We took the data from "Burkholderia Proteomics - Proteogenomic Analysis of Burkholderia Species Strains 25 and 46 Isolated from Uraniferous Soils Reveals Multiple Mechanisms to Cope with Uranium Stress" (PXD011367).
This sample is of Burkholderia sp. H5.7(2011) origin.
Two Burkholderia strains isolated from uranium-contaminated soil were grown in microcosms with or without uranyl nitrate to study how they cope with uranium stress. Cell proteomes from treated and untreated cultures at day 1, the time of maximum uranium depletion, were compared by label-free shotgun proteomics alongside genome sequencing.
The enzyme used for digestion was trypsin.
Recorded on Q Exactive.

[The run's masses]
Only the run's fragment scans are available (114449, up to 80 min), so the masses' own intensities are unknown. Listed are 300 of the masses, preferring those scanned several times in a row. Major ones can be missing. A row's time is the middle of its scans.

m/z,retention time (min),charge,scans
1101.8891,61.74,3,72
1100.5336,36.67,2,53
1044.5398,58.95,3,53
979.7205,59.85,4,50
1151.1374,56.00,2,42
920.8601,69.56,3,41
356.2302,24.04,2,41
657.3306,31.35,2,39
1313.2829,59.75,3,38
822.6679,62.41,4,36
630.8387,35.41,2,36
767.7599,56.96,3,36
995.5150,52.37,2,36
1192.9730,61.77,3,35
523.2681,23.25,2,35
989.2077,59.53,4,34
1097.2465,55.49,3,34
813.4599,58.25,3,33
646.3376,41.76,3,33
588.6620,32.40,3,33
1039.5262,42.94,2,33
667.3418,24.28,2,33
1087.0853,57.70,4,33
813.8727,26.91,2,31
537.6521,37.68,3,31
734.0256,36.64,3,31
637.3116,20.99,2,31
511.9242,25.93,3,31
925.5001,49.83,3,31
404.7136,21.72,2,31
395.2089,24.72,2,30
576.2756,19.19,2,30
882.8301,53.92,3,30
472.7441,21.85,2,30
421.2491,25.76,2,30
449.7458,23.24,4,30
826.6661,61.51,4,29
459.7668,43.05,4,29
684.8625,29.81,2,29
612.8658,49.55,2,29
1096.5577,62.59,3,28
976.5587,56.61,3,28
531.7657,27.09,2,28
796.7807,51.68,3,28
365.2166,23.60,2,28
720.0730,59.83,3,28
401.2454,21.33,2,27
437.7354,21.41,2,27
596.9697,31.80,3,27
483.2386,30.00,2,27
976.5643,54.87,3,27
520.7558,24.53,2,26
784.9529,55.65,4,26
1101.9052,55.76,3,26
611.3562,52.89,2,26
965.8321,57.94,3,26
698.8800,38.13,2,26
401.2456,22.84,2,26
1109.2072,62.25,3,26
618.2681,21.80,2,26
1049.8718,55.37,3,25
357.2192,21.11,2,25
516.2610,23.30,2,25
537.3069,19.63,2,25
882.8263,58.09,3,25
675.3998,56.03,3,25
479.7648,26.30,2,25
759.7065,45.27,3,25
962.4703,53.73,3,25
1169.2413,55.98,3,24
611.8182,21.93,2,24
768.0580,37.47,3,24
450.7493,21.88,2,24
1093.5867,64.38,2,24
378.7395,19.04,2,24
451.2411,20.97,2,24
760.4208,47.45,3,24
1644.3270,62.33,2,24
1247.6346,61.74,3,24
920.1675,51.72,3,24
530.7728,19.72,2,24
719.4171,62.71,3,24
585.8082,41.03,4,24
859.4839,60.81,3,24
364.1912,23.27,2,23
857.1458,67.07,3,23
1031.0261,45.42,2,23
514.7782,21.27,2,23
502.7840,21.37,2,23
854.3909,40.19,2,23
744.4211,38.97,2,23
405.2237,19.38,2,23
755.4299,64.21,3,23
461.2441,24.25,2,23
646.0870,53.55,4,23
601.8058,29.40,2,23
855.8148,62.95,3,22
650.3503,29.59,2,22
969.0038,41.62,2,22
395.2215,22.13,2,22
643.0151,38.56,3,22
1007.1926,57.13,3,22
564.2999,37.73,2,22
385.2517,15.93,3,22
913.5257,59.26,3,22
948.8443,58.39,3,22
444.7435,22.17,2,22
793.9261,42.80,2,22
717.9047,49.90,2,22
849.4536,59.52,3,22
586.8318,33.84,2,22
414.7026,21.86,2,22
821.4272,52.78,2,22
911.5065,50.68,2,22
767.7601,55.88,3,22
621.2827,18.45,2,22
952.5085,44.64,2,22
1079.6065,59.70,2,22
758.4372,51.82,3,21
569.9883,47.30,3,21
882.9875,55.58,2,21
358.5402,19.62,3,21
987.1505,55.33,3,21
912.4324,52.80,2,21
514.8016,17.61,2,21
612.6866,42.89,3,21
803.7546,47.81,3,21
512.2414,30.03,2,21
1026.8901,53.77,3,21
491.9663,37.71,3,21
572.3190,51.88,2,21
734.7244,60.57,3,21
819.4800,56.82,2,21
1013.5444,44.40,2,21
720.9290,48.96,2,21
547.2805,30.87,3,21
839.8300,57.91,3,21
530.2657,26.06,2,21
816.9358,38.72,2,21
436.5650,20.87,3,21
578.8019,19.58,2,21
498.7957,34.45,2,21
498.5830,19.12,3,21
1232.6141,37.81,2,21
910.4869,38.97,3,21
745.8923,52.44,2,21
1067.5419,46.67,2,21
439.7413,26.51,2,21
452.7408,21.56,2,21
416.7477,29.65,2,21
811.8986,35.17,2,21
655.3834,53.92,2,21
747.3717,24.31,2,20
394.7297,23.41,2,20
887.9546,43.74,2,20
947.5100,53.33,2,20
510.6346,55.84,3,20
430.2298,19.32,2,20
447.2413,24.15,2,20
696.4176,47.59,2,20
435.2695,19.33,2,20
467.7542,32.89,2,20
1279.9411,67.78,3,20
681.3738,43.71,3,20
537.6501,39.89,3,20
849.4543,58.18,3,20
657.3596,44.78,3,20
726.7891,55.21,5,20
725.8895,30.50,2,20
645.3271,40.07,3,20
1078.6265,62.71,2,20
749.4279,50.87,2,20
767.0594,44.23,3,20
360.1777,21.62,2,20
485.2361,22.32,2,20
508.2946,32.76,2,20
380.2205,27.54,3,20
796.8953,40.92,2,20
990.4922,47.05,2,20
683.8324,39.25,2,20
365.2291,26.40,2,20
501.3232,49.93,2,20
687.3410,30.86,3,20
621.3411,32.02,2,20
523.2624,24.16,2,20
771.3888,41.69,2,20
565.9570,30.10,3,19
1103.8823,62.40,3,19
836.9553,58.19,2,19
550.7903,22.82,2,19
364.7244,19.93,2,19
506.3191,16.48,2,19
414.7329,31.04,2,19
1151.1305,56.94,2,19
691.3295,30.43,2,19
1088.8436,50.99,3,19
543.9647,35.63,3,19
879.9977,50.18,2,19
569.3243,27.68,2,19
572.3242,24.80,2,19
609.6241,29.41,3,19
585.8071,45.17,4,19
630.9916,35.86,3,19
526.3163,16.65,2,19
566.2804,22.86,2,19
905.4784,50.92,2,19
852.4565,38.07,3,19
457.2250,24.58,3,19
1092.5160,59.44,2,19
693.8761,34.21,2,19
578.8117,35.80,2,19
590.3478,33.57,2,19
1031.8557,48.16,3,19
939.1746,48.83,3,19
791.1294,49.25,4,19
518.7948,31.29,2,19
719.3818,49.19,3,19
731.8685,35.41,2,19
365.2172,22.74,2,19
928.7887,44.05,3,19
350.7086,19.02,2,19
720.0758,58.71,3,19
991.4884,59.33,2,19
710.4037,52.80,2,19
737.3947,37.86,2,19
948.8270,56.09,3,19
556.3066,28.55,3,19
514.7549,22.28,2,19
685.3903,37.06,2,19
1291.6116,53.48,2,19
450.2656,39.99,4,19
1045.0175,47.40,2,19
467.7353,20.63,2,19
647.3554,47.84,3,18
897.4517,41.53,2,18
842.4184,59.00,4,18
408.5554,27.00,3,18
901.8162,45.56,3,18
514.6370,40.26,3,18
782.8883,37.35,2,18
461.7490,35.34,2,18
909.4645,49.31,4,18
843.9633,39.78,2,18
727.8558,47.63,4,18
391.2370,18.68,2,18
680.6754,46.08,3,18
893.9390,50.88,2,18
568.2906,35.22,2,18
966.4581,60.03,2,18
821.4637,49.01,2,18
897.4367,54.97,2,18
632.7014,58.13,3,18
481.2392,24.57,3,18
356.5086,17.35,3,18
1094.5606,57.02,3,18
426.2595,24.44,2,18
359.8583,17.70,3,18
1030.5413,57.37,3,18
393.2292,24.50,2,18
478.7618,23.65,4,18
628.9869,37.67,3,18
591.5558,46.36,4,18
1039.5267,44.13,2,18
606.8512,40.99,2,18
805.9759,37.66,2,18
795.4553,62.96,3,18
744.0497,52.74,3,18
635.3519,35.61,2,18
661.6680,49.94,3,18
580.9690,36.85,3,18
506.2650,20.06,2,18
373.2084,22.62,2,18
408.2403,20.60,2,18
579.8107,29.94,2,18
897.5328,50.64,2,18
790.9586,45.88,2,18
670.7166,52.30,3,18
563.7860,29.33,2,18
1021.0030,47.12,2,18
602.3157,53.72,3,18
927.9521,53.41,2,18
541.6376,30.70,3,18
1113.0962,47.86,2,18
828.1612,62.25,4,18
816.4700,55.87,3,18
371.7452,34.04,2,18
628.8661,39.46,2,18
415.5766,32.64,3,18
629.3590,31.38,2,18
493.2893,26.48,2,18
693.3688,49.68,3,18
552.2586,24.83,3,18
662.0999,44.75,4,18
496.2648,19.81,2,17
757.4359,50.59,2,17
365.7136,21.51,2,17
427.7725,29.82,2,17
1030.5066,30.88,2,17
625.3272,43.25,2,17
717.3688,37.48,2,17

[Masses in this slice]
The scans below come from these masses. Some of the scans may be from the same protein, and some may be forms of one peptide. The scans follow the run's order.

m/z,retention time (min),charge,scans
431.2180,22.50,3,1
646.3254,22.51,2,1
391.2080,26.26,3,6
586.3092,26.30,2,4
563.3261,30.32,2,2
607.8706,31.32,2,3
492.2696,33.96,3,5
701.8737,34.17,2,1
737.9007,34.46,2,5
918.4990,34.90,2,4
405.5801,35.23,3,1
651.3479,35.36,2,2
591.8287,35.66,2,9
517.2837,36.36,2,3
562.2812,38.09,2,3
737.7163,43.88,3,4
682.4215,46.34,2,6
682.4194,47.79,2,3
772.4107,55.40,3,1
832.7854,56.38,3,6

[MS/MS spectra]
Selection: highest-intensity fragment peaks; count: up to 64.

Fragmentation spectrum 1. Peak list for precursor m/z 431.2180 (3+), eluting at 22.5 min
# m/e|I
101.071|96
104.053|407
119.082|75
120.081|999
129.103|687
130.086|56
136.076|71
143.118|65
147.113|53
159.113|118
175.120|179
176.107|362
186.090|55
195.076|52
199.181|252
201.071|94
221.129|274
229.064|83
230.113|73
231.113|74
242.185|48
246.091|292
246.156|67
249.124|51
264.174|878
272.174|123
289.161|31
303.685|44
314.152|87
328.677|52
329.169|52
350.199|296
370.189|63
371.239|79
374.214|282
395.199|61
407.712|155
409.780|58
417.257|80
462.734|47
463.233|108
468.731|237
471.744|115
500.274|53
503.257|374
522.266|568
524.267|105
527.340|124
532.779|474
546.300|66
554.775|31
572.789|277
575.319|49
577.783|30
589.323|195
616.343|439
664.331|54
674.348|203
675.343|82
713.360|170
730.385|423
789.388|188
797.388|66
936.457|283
Annotation:
175.120: y1
272.174: y2
527.340: y4
264.174: y4 2+
350.199: y6 2+
407.712: y7 2+
471.744: y8 2+
522.266: y9 2+
572.789: y10 2+
249.124: b2
797.388: y7-NH3
462.734: y8-H2O 2+
463.233: y8-NH3 2+
231.113: b2-H2O
221.129: a2
101.071: imm. Q
120.081: imm. F
Possible identities:
* FTTQDGDVRPR (very strong)
Apparently also in the isolation window: ILKFDQEKNR [z=3] - y2 289.161, y3 417.257, y4 546.300, y6 789.388, y7 936.457

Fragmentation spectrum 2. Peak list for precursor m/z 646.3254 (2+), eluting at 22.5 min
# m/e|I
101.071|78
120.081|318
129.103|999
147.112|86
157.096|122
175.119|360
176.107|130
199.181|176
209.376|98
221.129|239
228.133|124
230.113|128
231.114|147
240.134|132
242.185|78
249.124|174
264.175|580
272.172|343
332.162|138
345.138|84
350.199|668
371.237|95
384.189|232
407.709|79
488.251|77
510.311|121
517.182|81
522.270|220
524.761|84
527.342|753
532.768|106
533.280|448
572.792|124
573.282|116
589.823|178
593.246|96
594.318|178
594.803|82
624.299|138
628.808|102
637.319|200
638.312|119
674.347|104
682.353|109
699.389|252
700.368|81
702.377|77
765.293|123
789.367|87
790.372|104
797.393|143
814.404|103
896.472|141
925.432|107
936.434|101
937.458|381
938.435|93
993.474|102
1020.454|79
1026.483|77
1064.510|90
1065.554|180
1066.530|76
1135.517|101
The same neutral mass as scan 1, at another charge and at about the same time. The peaks in common include that scan's b2, y1, y2, y4, y6 2+, y7 2+, y9 2+ and y10 2+.
Annotation:
175.119: y1
272.172: y2
527.342: y4
699.389: y6
350.199: y6 2+
814.404: y7
407.709: y7 2+
522.270: y9 2+
572.792: y10 2+
249.124: b2
593.246: b5
765.293: b7
1020.454: b9
510.311: y4-NH3
682.353: y6-NH3
797.393: y7-NH3
925.432: y8-NH3
1026.483: y9-NH3
231.114: b2-H2O
332.162: b3-H2O
221.129: a2
637.319: parent-H2O 2+
230.113: int TQ
101.071: imm. Q
120.081: imm. F
Possible identities:
* FTTQDGDVRPR (very strong)

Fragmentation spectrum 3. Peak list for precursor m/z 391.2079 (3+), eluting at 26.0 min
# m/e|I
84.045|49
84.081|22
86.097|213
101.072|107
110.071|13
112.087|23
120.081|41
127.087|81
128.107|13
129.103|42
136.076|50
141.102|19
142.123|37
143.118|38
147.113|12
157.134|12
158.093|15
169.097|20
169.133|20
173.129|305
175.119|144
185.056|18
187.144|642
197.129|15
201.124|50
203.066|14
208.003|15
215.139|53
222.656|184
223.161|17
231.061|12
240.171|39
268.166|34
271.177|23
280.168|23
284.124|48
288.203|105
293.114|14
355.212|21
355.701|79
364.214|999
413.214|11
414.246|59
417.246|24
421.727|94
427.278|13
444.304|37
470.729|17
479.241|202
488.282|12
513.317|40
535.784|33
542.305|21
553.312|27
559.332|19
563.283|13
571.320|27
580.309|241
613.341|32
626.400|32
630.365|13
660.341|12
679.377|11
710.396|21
Annotation:
175.119: y1
444.304: y3
222.656: y3 2+
559.332: y4
280.168: y4 2+
630.365: y5
364.214: y6 2+
421.727: y7 2+
479.241: y8 2+
535.784: y9 2+
215.139: b2
158.093: y1-NH3
427.278: y3-NH3
542.305: y4-NH3
613.341: y5-NH3
710.396: y6-NH3
355.212: y6-H2O 2+
355.701: y6-NH3 2+
413.214: y7-NH3 2+
470.729: y8-NH3 2+
197.129: b2-H2O
187.144: a2
141.102: int PA-CO
169.097: int PA
203.066: int DD-CO
231.061: int DD
284.124: int DPA
553.312: int PADLR
86.097: imm. L/I
112.087: imm. R-NH3
Possible identities:
* TIDDPADLRR (very strong)

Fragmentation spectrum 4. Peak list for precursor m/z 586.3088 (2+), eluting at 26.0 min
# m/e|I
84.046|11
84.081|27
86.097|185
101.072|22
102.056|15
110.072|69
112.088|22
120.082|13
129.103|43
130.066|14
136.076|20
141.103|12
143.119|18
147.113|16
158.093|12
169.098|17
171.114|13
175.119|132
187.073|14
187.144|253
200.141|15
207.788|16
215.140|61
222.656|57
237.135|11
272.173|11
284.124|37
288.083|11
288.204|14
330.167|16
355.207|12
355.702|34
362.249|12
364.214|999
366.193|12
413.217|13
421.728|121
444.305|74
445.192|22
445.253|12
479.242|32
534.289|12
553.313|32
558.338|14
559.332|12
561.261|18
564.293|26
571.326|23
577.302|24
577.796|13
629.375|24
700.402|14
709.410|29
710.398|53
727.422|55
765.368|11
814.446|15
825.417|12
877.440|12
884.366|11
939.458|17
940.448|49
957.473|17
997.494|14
Same neutral mass as scan 3, in a different charge state and at about the same time. Recurring here: scan 3's b2, y1, y3, y4, y6 2+, y7 2+ and y8 2+.
Annotation:
175.119: y1
444.305: y3
559.332: y4
727.422: y6
364.214: y6 2+
421.728: y7 2+
957.473: y8
479.242: y8 2+
215.140: b2
330.167: b3
445.192: b4
997.494: b9
158.093: y1-NH3
709.410: y6-H2O
710.398: y6-NH3
355.207: y6-H2O 2+
355.702: y6-NH3 2+
825.417: y7-NH3
413.217: y7-NH3 2+
939.458: y8-H2O
940.448: y8-NH3
187.144: a2
577.302: parent-H2O 2+
577.796: parent-NH3 2+
141.103: int PA-CO
169.098: int PA
187.073: int AD
284.124: int DPA
553.313: int PADLR
86.097: imm. L/I
112.088: imm. R-NH3
Possible identities:
* TIDDPADLRR (very strong)

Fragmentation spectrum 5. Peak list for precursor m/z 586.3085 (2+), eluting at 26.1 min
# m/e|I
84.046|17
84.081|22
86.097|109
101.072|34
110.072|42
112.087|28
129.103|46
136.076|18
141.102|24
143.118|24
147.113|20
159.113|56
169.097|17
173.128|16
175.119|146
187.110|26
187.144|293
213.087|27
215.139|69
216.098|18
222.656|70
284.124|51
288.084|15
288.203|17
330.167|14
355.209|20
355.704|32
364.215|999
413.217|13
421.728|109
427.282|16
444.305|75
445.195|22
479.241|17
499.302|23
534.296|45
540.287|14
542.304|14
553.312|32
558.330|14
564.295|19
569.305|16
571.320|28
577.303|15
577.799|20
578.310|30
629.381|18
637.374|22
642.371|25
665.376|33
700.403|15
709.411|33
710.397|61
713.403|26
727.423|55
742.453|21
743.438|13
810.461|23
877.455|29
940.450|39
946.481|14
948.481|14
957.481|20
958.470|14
The same neutral mass as scan 3, at another charge and at about the same time. Recurring here: scan 3's b2, y1, y3, y6 2+, y7 2+ and y8 2+.
Annotation:
175.119: y1
444.305: y3
727.423: y6
364.215: y6 2+
421.728: y7 2+
957.481: y8
479.241: y8 2+
215.139: b2
330.167: b3
445.195: b4
427.282: y3-NH3
542.304: y4-NH3
709.411: y6-H2O
710.397: y6-NH3
355.209: y6-H2O 2+
355.704: y6-NH3 2+
413.217: y7-NH3 2+
940.450: y8-NH3
187.144: a2
577.303: parent-H2O 2+
577.799: parent-NH3 2+
141.102: int PA-CO
169.097: int PA
213.087: int DP
284.124: int DPA
553.312: int PADLR
86.097: imm. L/I
112.087: imm. R-NH3
Possible identities:
* TIDDPADLRR (very strong)

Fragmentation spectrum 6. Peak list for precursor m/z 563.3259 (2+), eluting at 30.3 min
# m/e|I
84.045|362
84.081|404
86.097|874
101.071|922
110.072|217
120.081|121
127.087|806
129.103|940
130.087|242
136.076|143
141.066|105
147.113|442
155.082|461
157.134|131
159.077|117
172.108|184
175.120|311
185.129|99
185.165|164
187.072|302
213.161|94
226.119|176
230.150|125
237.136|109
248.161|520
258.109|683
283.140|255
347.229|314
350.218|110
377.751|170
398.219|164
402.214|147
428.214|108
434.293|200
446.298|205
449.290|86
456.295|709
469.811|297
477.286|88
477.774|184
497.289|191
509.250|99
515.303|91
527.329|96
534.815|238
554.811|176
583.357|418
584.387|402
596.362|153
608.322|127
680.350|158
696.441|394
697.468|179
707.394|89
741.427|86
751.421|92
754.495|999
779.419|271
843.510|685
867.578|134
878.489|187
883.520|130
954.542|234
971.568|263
Annotation:
147.113: y1
248.161: y2
347.229: y3
446.298: y4
583.357: y5
696.441: y6
843.510: y7
971.568: y8
534.815: y9 2+
155.082: b2
283.140: b3
680.350: b6
779.419: b7
878.489: b8
129.103: y1-H2O
130.087: y1-NH3
230.150: y2-H2O
954.542: y8-NH3
477.286: y8-H2O 2+
477.774: y8-NH3 2+
127.087: a2
751.421: a7
554.811: parent-NH3 2+
226.119: int PQ
237.136: int HV
350.218: int LHV
398.219: int FLH
449.290: int LHVV
497.289: int FLHV
84.045: imm. Q-NH3
84.081: imm. K-NH3
86.097: imm. L/I
101.071: imm. Q
110.072: imm. H
120.081: imm. F
Possible identities:
* GPQFLHVVTK (very strong)

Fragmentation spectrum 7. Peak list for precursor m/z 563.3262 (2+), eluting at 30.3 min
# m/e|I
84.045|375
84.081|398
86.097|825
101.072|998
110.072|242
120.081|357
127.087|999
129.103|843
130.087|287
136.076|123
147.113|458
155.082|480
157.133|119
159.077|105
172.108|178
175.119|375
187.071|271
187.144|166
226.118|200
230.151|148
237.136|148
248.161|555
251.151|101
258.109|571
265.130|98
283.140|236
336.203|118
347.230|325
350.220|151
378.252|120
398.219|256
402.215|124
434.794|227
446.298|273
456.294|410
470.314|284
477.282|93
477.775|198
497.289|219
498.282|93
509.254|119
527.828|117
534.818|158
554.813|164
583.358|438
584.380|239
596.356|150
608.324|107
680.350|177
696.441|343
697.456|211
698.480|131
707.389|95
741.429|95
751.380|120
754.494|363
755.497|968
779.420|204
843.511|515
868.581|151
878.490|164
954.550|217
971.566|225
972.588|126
Same precursor as scan 6 and at about the same time. Shared peaks include scan 6's y2, y3, y4, y5, y6, y7, y8 and y9 2+.
Annotation:
147.113: y1
248.161: y2
347.230: y3
446.298: y4
583.358: y5
696.441: y6
843.511: y7
971.566: y8
534.818: y9 2+
155.082: b2
283.140: b3
680.350: b6
779.420: b7
878.490: b8
129.103: y1-H2O
130.087: y1-NH3
230.151: y2-H2O
954.550: y8-NH3
477.282: y8-H2O 2+
477.775: y8-NH3 2+
265.130: b3-H2O
127.087: a2
554.813: parent-NH3 2+
226.118: int PQ
237.136: int HV
251.151: int LH
336.203: int HVV
350.220: int LHV
398.219: int FLH
497.289: int FLHV
84.045: imm. Q-NH3
84.081: imm. K-NH3
86.097: imm. L/I
101.072: imm. Q
110.072: imm. H
120.081: imm. F
Possible identities:
* GPQFLHVVTK (very strong)

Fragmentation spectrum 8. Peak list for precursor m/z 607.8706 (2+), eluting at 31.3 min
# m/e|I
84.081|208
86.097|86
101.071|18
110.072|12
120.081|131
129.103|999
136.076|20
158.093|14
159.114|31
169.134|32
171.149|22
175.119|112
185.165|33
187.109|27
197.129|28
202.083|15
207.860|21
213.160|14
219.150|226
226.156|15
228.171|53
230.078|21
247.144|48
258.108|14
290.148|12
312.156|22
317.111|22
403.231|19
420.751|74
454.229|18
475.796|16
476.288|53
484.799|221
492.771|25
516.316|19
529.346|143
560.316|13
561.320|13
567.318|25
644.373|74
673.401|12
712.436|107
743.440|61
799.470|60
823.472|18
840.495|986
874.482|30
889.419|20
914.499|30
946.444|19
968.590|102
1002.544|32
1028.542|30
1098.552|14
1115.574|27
Annotation:
175.119: y1
529.346: y5
644.373: y6
743.440: y7
840.495: y8
420.751: y8 2+
968.590: y9
484.799: y9 2+
247.144: b2
158.093: y1-NH3
823.472: y8-NH3
475.796: y9-H2O 2+
476.288: y9-NH3 2+
219.150: a2
169.134: int PV-CO
185.165: int LV-CO
197.129: int PV
213.160: int LV
226.156: int KP
228.171: int VK
258.108: int DAA
312.156: int PVD
454.229: int PVDAA
567.318: int PVDAAL
84.081: imm. K-NH3
86.097: imm. L/I
120.081: imm. F
Possible identities:
* FVKPVDAALVR (very strong)

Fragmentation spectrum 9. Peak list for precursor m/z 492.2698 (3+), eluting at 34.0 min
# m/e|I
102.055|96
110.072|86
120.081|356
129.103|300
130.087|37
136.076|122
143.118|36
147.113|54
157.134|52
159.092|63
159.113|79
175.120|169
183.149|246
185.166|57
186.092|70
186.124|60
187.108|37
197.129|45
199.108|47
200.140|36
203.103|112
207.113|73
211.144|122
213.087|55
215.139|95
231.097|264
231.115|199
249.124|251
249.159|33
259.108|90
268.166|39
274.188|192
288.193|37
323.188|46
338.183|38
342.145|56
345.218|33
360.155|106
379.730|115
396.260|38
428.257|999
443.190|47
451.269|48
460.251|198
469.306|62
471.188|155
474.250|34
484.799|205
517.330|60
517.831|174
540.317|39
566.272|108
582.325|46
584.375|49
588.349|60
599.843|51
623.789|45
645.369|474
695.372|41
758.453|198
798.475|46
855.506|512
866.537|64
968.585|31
Annotation:
175.120: y1
274.188: y2
460.251: y4
588.349: y5
645.369: y6
323.188: y6 2+
758.453: y7
379.730: y7 2+
855.506: y8
428.257: y8 2+
968.585: y9
484.799: y9 2+
599.843: y11 2+
540.317: y10-H2O 2+
259.108: b2-H2O
360.155: b3-H2O
102.055: a1
249.124: a2
183.149: int IP-CO
186.124: int GK
203.103: int TE-CO
211.144: int IP
213.087: int TE-H2O
231.097: int TE
268.166: int PLG
396.260: int PLGK
582.325: int PLGKGE
120.081: imm. F
Possible identities:
* EFTEIPLGKGEVR (very strong)

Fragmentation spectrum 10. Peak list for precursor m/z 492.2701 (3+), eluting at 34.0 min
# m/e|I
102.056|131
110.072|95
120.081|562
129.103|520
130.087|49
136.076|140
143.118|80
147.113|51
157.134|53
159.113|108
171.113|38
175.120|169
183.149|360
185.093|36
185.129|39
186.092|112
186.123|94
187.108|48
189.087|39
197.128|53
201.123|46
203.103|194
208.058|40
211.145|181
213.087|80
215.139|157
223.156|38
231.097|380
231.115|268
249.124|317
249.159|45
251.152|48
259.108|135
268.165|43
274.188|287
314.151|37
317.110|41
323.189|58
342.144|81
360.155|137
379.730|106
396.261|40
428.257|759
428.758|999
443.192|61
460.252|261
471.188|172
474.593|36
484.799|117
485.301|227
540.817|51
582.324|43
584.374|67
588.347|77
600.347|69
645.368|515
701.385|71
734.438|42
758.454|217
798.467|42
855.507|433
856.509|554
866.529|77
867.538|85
The same precursor as scan 9 and at about the same time. Shared peaks include scan 9's y5, y6, y6 2+, y7, y7 2+, y8, y8 2+ and y9 2+.
Annotation:
175.120: y1
274.188: y2
460.252: y4
588.347: y5
645.368: y6
323.189: y6 2+
758.454: y7
379.730: y7 2+
855.507: y8
428.257: y8 2+
484.799: y9 2+
259.108: b2-H2O
360.155: b3-H2O
102.056: a1
249.124: a2
143.118: int LG-CO
171.113: int LG
183.149: int IP-CO
186.123: int GK
203.103: int TE-CO
211.145: int IP
213.087: int TE-H2O
231.097: int TE
268.165: int PLG
396.261: int PLGK
582.324: int PLGKGE
120.081: imm. F
Possible identities:
* EFTEIPLGKGEVR (very strong)

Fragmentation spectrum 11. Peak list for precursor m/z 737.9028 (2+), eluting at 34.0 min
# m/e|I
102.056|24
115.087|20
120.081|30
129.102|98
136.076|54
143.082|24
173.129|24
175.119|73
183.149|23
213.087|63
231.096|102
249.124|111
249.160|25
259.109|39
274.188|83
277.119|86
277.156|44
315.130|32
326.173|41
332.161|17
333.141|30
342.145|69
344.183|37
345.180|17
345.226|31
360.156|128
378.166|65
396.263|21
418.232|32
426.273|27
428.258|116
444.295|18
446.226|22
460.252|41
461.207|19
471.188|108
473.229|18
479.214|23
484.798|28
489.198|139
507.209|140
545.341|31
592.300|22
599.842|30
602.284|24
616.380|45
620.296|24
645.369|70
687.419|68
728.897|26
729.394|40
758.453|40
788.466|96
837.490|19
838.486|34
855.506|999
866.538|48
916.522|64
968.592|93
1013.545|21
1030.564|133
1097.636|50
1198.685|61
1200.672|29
Same neutral mass as scan 10, in a different charge state and at about the same time. The peaks in common include that scan's y1, y2, y4, y6, y7, y8, y8 2+ and y9 2+.
Annotation:
175.119: y1
274.188: y2
460.252: y4
645.369: y6
758.453: y7
855.506: y8
428.258: y8 2+
968.592: y9
484.798: y9 2+
1097.636: y10
1198.685: y11
599.842: y11 2+
277.119: b2
378.166: b3
507.209: b4
620.296: b5
837.490: y8-H2O
838.486: y8-NH3
259.109: b2-H2O
360.156: b3-H2O
489.198: b4-H2O
602.284: b5-H2O
592.300: b11-H2O 2+
102.056: a1
249.124: a2
479.214: a4
728.897: parent-H2O 2+
729.394: parent-NH3 2+
213.087: int TE-H2O
231.096: int TE
326.173: int TEI-H2O
344.183: int TEI
396.263: int PLGK
120.081: imm. F
Possible identities:
* EFTEIPLGKGEVR (very strong)
Apparently also in the isolation window: TSSGINQTAATVGLR [z=2] - b4 333.141, y3 345.226, y4 444.295, b5 446.226, y5 545.341, y6 616.380, y7 687.419, y8 788.466, y9 916.522, y10 1030.564, y12 1200.672

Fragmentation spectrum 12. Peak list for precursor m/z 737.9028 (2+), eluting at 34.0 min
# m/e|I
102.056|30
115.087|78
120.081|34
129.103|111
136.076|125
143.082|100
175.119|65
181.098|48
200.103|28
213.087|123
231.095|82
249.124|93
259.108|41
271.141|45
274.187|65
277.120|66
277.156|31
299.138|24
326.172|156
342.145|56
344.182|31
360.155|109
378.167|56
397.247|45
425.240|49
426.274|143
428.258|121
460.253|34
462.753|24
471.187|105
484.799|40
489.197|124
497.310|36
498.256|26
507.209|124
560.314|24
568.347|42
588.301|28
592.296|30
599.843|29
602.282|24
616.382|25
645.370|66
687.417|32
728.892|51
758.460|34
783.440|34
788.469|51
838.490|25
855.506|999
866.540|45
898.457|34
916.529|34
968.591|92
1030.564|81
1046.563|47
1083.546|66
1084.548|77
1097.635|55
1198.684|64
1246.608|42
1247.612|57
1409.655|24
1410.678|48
Same precursor as scan 11 and at about the same time. The peaks in common include that scan's y7, y8, y8 2+, y9, y9 2+, y10, y11 and y11 2+.
Annotation:
175.119: y1
274.187: y2
460.253: y4
645.370: y6
758.460: y7
855.506: y8
428.258: y8 2+
968.591: y9
484.799: y9 2+
1097.635: y10
1198.684: y11
599.843: y11 2+
277.120: b2
378.167: b3
507.209: b4
259.108: b2-H2O
360.155: b3-H2O
489.197: b4-H2O
602.282: b5-H2O
102.056: a1
249.124: a2
728.892: parent-H2O 2+
326.172: int TEI-H2O
344.182: int TEI
120.081: imm. F
Possible identities:
* EFTEIPLGKGEVR (very strong)
Apparently also in the isolation window: TSSGINQTAATVGLR [z=2] - y6 616.382, y7 687.417, y8 788.469, y9 916.529, y10 1030.564

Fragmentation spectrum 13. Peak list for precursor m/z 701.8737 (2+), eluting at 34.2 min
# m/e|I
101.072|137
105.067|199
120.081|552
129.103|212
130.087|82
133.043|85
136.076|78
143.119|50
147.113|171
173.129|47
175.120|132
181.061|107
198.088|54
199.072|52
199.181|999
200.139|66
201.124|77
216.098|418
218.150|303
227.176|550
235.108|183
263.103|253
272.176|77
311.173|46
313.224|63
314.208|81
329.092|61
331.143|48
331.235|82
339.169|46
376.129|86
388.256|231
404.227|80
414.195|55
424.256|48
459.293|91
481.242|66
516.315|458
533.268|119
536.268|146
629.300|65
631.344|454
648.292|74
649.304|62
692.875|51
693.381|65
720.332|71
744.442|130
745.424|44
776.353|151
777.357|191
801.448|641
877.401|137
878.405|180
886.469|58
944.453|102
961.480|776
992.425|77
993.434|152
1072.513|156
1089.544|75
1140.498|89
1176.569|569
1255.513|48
Annotation:
147.113: y1
218.150: y2
331.235: y3
388.256: y4
459.293: y5
516.315: y6
631.344: y7
801.448: y9
961.480: y10
481.242: y10 2+
1089.544: y11
1176.569: y12
227.176: b2
314.208: b3
944.453: b9
1072.513: b11
129.103: y1-H2O
130.087: y1-NH3
200.139: y2-H2O
201.124: y2-NH3
313.224: y3-H2O
536.268: y11-H2O 2+
424.256: b4-H2O
199.181: a2
692.875: parent-H2O 2+
198.088: int SQ-H2O
216.098: int SQ
331.143: int C[+57.0215]GL
376.129: int SQC[+57.0215]
101.072: imm. Q
133.043: imm. C(cam)
693.381: parent-H2O 2+ M+1
Possible identities:
* LLSQC[+57.0215]GLDGAGIAK (very strong)

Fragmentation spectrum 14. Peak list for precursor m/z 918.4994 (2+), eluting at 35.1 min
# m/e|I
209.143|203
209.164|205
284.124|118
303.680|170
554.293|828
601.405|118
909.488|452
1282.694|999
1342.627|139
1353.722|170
Annotation: none made
Possible identities: no peptide assigned

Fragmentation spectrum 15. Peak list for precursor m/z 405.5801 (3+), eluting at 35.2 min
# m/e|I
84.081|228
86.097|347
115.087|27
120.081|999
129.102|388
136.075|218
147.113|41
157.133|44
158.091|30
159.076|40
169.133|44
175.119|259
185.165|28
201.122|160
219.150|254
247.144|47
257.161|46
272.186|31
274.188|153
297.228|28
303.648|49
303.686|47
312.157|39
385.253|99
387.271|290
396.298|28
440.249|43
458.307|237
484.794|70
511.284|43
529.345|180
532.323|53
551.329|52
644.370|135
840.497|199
Same neutral mass as scan 8, at another charge, but 4 min later. The peaks in common include that scan's b2, y1, y5, y6, y8 and y9 2+.
Annotation:
175.119: y1
274.188: y2
387.271: y3
458.307: y4
529.345: y5
644.370: y6
840.497: y8
484.794: y9 2+
247.144: b2
158.091: y1-NH3
257.161: y2-NH3
219.150: a2
312.157: int PVD
440.249: int KPVD
84.081: imm. K-NH3
86.097: imm. L/I
120.081: imm. F
Possible identities:
* FVKPVDAALVR (very strong)

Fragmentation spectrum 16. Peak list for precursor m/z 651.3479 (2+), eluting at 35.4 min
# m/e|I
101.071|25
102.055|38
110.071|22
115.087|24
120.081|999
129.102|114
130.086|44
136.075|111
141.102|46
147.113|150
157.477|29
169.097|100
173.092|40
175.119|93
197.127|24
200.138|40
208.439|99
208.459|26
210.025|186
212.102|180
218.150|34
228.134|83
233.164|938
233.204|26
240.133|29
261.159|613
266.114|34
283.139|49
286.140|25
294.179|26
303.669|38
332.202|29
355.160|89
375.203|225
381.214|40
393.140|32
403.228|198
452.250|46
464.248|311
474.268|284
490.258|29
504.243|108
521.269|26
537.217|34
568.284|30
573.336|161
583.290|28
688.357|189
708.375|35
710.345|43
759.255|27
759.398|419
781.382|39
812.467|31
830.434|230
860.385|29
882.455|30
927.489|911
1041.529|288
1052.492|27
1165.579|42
Annotation:
147.113: y1
218.150: y2
403.228: y4
474.268: y5
573.336: y6
688.357: y7
759.398: y8
830.434: y9
927.489: y10
464.248: y10 2+
1041.529: y11
521.269: y11 2+
261.159: b2
375.203: b3
129.102: y1-H2O
130.086: y1-NH3
200.138: y2-H2O
233.164: a2
141.102: int PA-CO
169.097: int PA
212.102: int NP
228.134: int LN
240.133: int PAA
283.139: int NPA
286.140: int ADV
355.160: int PAAD
101.071: imm. Q
120.081: imm. F
Possible identities:
* FLNPAADVAGQAK (very strong)

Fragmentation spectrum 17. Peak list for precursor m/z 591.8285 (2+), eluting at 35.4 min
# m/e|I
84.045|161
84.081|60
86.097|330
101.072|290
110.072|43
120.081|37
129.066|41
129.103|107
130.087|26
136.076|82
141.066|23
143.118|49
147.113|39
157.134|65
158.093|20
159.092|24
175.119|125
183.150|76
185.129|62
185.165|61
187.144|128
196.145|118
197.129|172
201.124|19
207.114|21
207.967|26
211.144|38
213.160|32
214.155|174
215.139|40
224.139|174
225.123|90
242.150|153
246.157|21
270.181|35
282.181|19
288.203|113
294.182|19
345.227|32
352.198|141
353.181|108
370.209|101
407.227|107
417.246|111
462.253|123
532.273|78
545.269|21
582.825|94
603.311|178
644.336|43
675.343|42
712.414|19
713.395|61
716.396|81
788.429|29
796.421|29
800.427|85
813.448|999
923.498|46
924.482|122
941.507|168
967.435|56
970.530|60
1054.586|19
Annotation:
175.119: y1
288.203: y2
417.246: y3
532.273: y4
603.311: y5
716.396: y6
813.448: y7
407.227: y7 2+
941.507: y8
1054.586: y9
242.150: b2
370.209: b3
158.093: y1-NH3
796.421: y7-NH3
923.498: y8-H2O
924.482: y8-NH3
462.253: y8-H2O 2+
224.139: b2-H2O
225.123: b2-NH3
352.198: b3-H2O
353.181: b3-NH3
101.072: a1
214.155: a2
582.825: parent-H2O 2+
157.134: int LA-CO
183.150: int PL-CO
185.129: int LA
211.144: int PL
282.181: int PLA
84.045: imm. E-H2O
86.097: imm. L/I
Possible identities:
* QLQPLADELR (very strong)

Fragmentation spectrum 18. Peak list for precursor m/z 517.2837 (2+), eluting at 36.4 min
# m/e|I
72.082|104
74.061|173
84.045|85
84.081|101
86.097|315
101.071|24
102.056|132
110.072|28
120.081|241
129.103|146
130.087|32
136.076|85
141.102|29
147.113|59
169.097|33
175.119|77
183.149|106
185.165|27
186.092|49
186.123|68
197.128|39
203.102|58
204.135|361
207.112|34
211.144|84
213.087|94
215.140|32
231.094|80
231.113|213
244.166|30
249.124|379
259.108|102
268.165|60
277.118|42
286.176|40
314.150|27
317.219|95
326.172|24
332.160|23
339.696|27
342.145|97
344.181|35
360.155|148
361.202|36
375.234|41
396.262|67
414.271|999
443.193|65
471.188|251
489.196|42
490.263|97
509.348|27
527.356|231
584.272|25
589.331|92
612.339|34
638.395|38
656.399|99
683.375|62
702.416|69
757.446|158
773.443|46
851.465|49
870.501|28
Relative to scan 9, the neutral mass is about 441.23 Da lighter. Moved by the same mass: that scan's y5 to 147.113 (y1 here), y6 to 204.135 (y2 here), y7 to 317.219 (y3 here), y8 to 414.271 (y4 here), y9 to 527.356 (y5 here).
Annotation:
147.113: y1
204.135: y2
317.219: y3
414.271: y4
527.356: y5
656.399: y6
757.446: y7
277.118: b2
129.103: y1-H2O
130.087: y1-NH3
186.123: y2-H2O
396.262: y4-H2O
259.108: b2-H2O
360.155: b3-H2O
489.196: b4-H2O
102.056: a1
249.124: a2
183.149: int IP-CO
211.144: int IP
268.165: int PLG
326.172: int TEI-H2O
344.181: int TEI
74.061: imm. T
84.045: imm. E-H2O
84.081: imm. K-NH3
86.097: imm. L/I
120.081: imm. F
Possible identities:
* EFTEIPLGK (very strong)

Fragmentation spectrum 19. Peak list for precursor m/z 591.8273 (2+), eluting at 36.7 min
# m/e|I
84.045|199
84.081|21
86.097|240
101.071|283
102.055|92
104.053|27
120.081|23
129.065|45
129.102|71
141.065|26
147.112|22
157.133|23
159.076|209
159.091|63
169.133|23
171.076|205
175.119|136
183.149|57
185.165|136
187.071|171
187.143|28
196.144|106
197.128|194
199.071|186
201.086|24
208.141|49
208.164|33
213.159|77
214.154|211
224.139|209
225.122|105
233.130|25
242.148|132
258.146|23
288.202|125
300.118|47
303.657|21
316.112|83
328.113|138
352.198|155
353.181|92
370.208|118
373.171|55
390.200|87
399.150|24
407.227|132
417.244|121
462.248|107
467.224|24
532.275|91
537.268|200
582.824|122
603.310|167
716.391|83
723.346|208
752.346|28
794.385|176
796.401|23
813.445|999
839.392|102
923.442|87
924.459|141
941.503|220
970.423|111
Same precursor as scan 17. Recurring here: that scan's y2, y3, y4, y5, y6, y7, y7 2+ and y8.
Annotation:
175.119: y1
288.202: y2
417.244: y3
532.275: y4
603.310: y5
716.391: y6
813.445: y7
407.227: y7 2+
941.503: y8
242.148: b2
370.208: b3
462.248: y8-H2O 2+
224.139: b2-H2O
225.122: b2-NH3
352.198: b3-H2O
353.181: b3-NH3
101.071: a1
214.154: a2
582.824: parent-H2O 2+
159.076: int AD-CO
187.071: int AD
316.112: int ADE
84.045: imm. E-H2O
86.097: imm. L/I
102.055: imm. E
Possible identities:
* QLQPLADELR (very strong)

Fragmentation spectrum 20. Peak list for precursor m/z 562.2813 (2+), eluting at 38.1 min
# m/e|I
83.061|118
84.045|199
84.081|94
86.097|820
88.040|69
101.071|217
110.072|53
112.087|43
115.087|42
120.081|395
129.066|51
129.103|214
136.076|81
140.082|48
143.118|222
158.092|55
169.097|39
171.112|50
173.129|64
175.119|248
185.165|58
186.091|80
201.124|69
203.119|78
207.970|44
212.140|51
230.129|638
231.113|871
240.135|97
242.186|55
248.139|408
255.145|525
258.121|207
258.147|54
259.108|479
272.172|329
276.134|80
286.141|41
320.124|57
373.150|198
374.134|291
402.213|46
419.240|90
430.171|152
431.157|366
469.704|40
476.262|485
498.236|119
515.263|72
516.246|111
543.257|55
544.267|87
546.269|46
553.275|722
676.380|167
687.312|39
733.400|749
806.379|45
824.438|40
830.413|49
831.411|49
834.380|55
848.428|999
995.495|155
Annotation:
175.119: y1
272.172: y2
419.240: y3
476.262: y4
676.380: y6
733.400: y7
848.428: y8
995.495: y9
276.134: b2
158.092: y1-NH3
255.145: y2-NH3
402.213: y3-NH3
546.269: y5-NH3
830.413: y8-H2O
258.121: b2-H2O
259.108: b2-NH3
373.150: b3-H2O
374.134: b3-NH3
430.171: b4-H2O
431.157: b4-NH3
543.257: b5-H2O
687.312: b7-H2O
834.380: b8-H2O
101.071: a1
248.139: a2
553.275: parent-H2O 2+
143.118: int GI-CO
171.112: int GI
173.129: int IS-CO
201.124: int IS
240.135: int GIS-H2O
258.147: int GIS
286.141: int DGI
320.124: int FDG
84.045: imm. Q-NH3
86.097: imm. L/I
88.040: imm. D
112.087: imm. R-NH3
120.081: imm. F
831.411: y8-H2O M+1
Possible identities:
* QFDGISGFPR (very strong)

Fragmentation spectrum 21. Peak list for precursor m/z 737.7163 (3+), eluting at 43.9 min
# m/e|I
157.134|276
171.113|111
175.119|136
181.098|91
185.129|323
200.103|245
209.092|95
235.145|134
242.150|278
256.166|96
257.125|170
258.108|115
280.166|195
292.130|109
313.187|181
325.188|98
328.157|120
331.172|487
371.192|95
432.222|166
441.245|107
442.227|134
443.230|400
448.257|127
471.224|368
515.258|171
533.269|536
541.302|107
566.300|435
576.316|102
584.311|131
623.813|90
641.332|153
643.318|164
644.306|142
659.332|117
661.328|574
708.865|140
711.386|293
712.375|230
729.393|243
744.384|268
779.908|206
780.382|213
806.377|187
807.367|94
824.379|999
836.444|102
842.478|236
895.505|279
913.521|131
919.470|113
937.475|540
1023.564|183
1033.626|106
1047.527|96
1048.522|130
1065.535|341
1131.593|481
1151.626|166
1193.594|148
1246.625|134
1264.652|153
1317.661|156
Annotation: none made
Possible identities: no peptide assigned

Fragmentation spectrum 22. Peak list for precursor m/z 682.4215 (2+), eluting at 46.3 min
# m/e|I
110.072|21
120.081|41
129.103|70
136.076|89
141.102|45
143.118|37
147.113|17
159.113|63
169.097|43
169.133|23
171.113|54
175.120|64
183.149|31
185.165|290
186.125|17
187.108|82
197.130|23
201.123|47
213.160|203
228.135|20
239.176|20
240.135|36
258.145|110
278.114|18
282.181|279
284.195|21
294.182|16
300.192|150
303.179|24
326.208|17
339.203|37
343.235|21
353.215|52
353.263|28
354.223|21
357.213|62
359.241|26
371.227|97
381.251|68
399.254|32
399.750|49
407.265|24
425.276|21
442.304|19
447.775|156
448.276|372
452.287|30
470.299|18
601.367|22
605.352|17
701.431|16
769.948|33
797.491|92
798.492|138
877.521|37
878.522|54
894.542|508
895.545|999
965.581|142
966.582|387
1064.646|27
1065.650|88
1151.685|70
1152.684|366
Annotation:
175.120: y1
359.241: y3
601.367: y5
797.491: y7
894.542: y8
447.775: y8 2+
965.581: y9
1064.646: y10
1151.685: y11
213.160: b2
300.192: b3
470.299: b5
877.521: y8-NH3
282.181: b3-H2O
381.251: b4-H2O
452.287: b5-H2O
185.165: a2
442.304: a5
240.135: int SVA-H2O
258.145: int SVA
294.182: int PPV
371.227: int LSVA
407.265: int PPVL
Possible identities:
* VLSVAPPVLELAR (very strong)

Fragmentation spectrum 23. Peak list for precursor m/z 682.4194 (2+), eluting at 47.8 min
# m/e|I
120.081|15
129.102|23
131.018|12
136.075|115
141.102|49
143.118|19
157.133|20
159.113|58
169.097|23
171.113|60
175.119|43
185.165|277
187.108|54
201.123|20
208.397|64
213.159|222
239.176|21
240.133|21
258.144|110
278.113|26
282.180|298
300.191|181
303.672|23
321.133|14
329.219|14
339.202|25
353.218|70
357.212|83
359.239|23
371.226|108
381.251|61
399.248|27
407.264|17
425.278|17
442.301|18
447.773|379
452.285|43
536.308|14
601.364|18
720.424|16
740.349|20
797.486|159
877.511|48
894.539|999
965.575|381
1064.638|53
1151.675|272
Same precursor as scan 22. Shared peaks include scan 22's y3, y5, y7, y8, y8 2+, y9, y10 and y11.
Annotation:
175.119: y1
359.239: y3
601.364: y5
797.486: y7
399.248: y7 2+
894.539: y8
447.773: y8 2+
965.575: y9
1064.638: y10
1151.675: y11
213.159: b2
300.191: b3
877.511: y8-NH3
282.180: b3-H2O
381.251: b4-H2O
452.285: b5-H2O
185.165: a2
141.102: int AP-CO
143.118: int VA-CO
159.113: int SV-CO
169.097: int AP
171.113: int VA
187.108: int SV
201.123: int LS
240.133: int SVA-H2O
258.144: int SVA
371.226: int LSVA
407.264: int PPVL
536.308: int PPVLE
Possible identities:
* VLSVAPPVLELAR (very strong)

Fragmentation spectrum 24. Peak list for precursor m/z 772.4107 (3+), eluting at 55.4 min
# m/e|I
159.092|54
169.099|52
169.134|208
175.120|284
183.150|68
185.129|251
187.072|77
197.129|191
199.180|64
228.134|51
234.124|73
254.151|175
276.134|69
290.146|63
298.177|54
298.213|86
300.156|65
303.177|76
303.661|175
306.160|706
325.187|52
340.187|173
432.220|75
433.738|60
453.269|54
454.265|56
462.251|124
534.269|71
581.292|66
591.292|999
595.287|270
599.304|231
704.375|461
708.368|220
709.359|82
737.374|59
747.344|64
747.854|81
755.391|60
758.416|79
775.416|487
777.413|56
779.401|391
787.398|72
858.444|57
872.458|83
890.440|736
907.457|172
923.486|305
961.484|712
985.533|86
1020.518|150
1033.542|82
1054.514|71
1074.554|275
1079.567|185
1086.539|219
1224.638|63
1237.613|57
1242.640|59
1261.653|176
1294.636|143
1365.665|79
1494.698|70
Annotation: none made
Possible identities: none found

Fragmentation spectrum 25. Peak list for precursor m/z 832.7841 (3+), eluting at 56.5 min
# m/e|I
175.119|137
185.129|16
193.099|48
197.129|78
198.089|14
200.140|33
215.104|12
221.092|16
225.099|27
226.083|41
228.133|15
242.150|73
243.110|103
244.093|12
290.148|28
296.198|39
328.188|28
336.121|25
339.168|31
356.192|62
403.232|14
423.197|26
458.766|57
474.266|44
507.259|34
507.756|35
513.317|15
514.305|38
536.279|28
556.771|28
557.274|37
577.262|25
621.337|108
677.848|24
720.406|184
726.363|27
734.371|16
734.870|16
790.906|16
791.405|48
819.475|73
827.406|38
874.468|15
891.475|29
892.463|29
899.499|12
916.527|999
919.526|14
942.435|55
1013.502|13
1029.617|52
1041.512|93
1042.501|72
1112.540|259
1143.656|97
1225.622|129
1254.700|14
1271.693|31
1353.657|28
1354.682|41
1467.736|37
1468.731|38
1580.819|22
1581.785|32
Annotation:
175.119: y1
290.148: y2
403.232: y3
474.266: y4
621.337: y5
720.406: y6
819.475: y7
916.527: y8
458.766: y8 2+
1029.617: y9
1143.656: y10
221.092: b2
336.121: b3
577.262: b5
827.406: b7
942.435: b8
1041.512: b9
1112.540: b10
556.771: b10 2+
1225.622: b11
1467.736: b13
734.371: b13 2+
1580.819: b14
790.906: b14 2+
899.499: y8-NH3
1254.700: y11-NH3
193.099: a2
1013.502: a9
185.129: int AL
197.129: int PV
200.140: int NL-CO
215.104: int DV
228.133: int NL
242.150: int QL
243.110: int QN
244.093: int DQ
296.198: int PVV
356.192: int LQN
423.197: int HDVA
514.305: int PVVFA
557.274: b10 2+ M+1
734.870: b13 2+ M+1
1468.731: b13 M+1
Possible identities:
* GYDQLIHDVALQNLPVVFAIDR (very strong)

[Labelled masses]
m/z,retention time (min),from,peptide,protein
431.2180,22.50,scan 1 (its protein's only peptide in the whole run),FTTQDGDVRPR,zapD (rests on one peptide)
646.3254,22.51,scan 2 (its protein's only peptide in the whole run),FTTQDGDVRPR,zapD (rests on one peptide)
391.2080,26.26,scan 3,TIDDPADLRR,dxs
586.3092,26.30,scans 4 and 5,TIDDPADLRR,dxs
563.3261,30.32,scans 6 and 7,GPQFLHVVTK,dxs
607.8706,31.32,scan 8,FVKPVDAALVR,dxs
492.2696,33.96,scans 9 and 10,EFTEIPLGKGEVR,dxs
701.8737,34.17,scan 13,LLSQC[+57.0215]GLDGAGIAK,dxs
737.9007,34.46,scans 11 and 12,EFTEIPLGKGEVR,dxs
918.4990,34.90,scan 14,unassigned,-
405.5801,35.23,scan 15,FVKPVDAALVR,dxs
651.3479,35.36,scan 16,FLNPAADVAGQAK,dxs
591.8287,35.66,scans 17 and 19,QLQPLADELR,dxs
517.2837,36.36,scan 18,EFTEIPLGK,dxs
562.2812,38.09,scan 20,QFDGISGFPR,a variant or close relative of dxs
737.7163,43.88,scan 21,unassigned,-
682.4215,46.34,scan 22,VLSVAPPVLELAR,dxs
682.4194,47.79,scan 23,VLSVAPPVLELAR,dxs
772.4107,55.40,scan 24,unassigned,-
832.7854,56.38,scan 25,GYDQLIHDVALQNLPVVFAIDR,a variant or close relative of dxs

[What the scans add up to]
- Scans 3, 4, 5, 6, 7, 8, 9, 10, 11, 12, 13, 15, 16, 17, 18, 19, 20, 22, 23 and 25: 11 peptides of 1-deoxy-D-xylulose-5-phosphate synthase (dxs, A0A119C0F9, Burkholderia cepacia) or of its close relatives.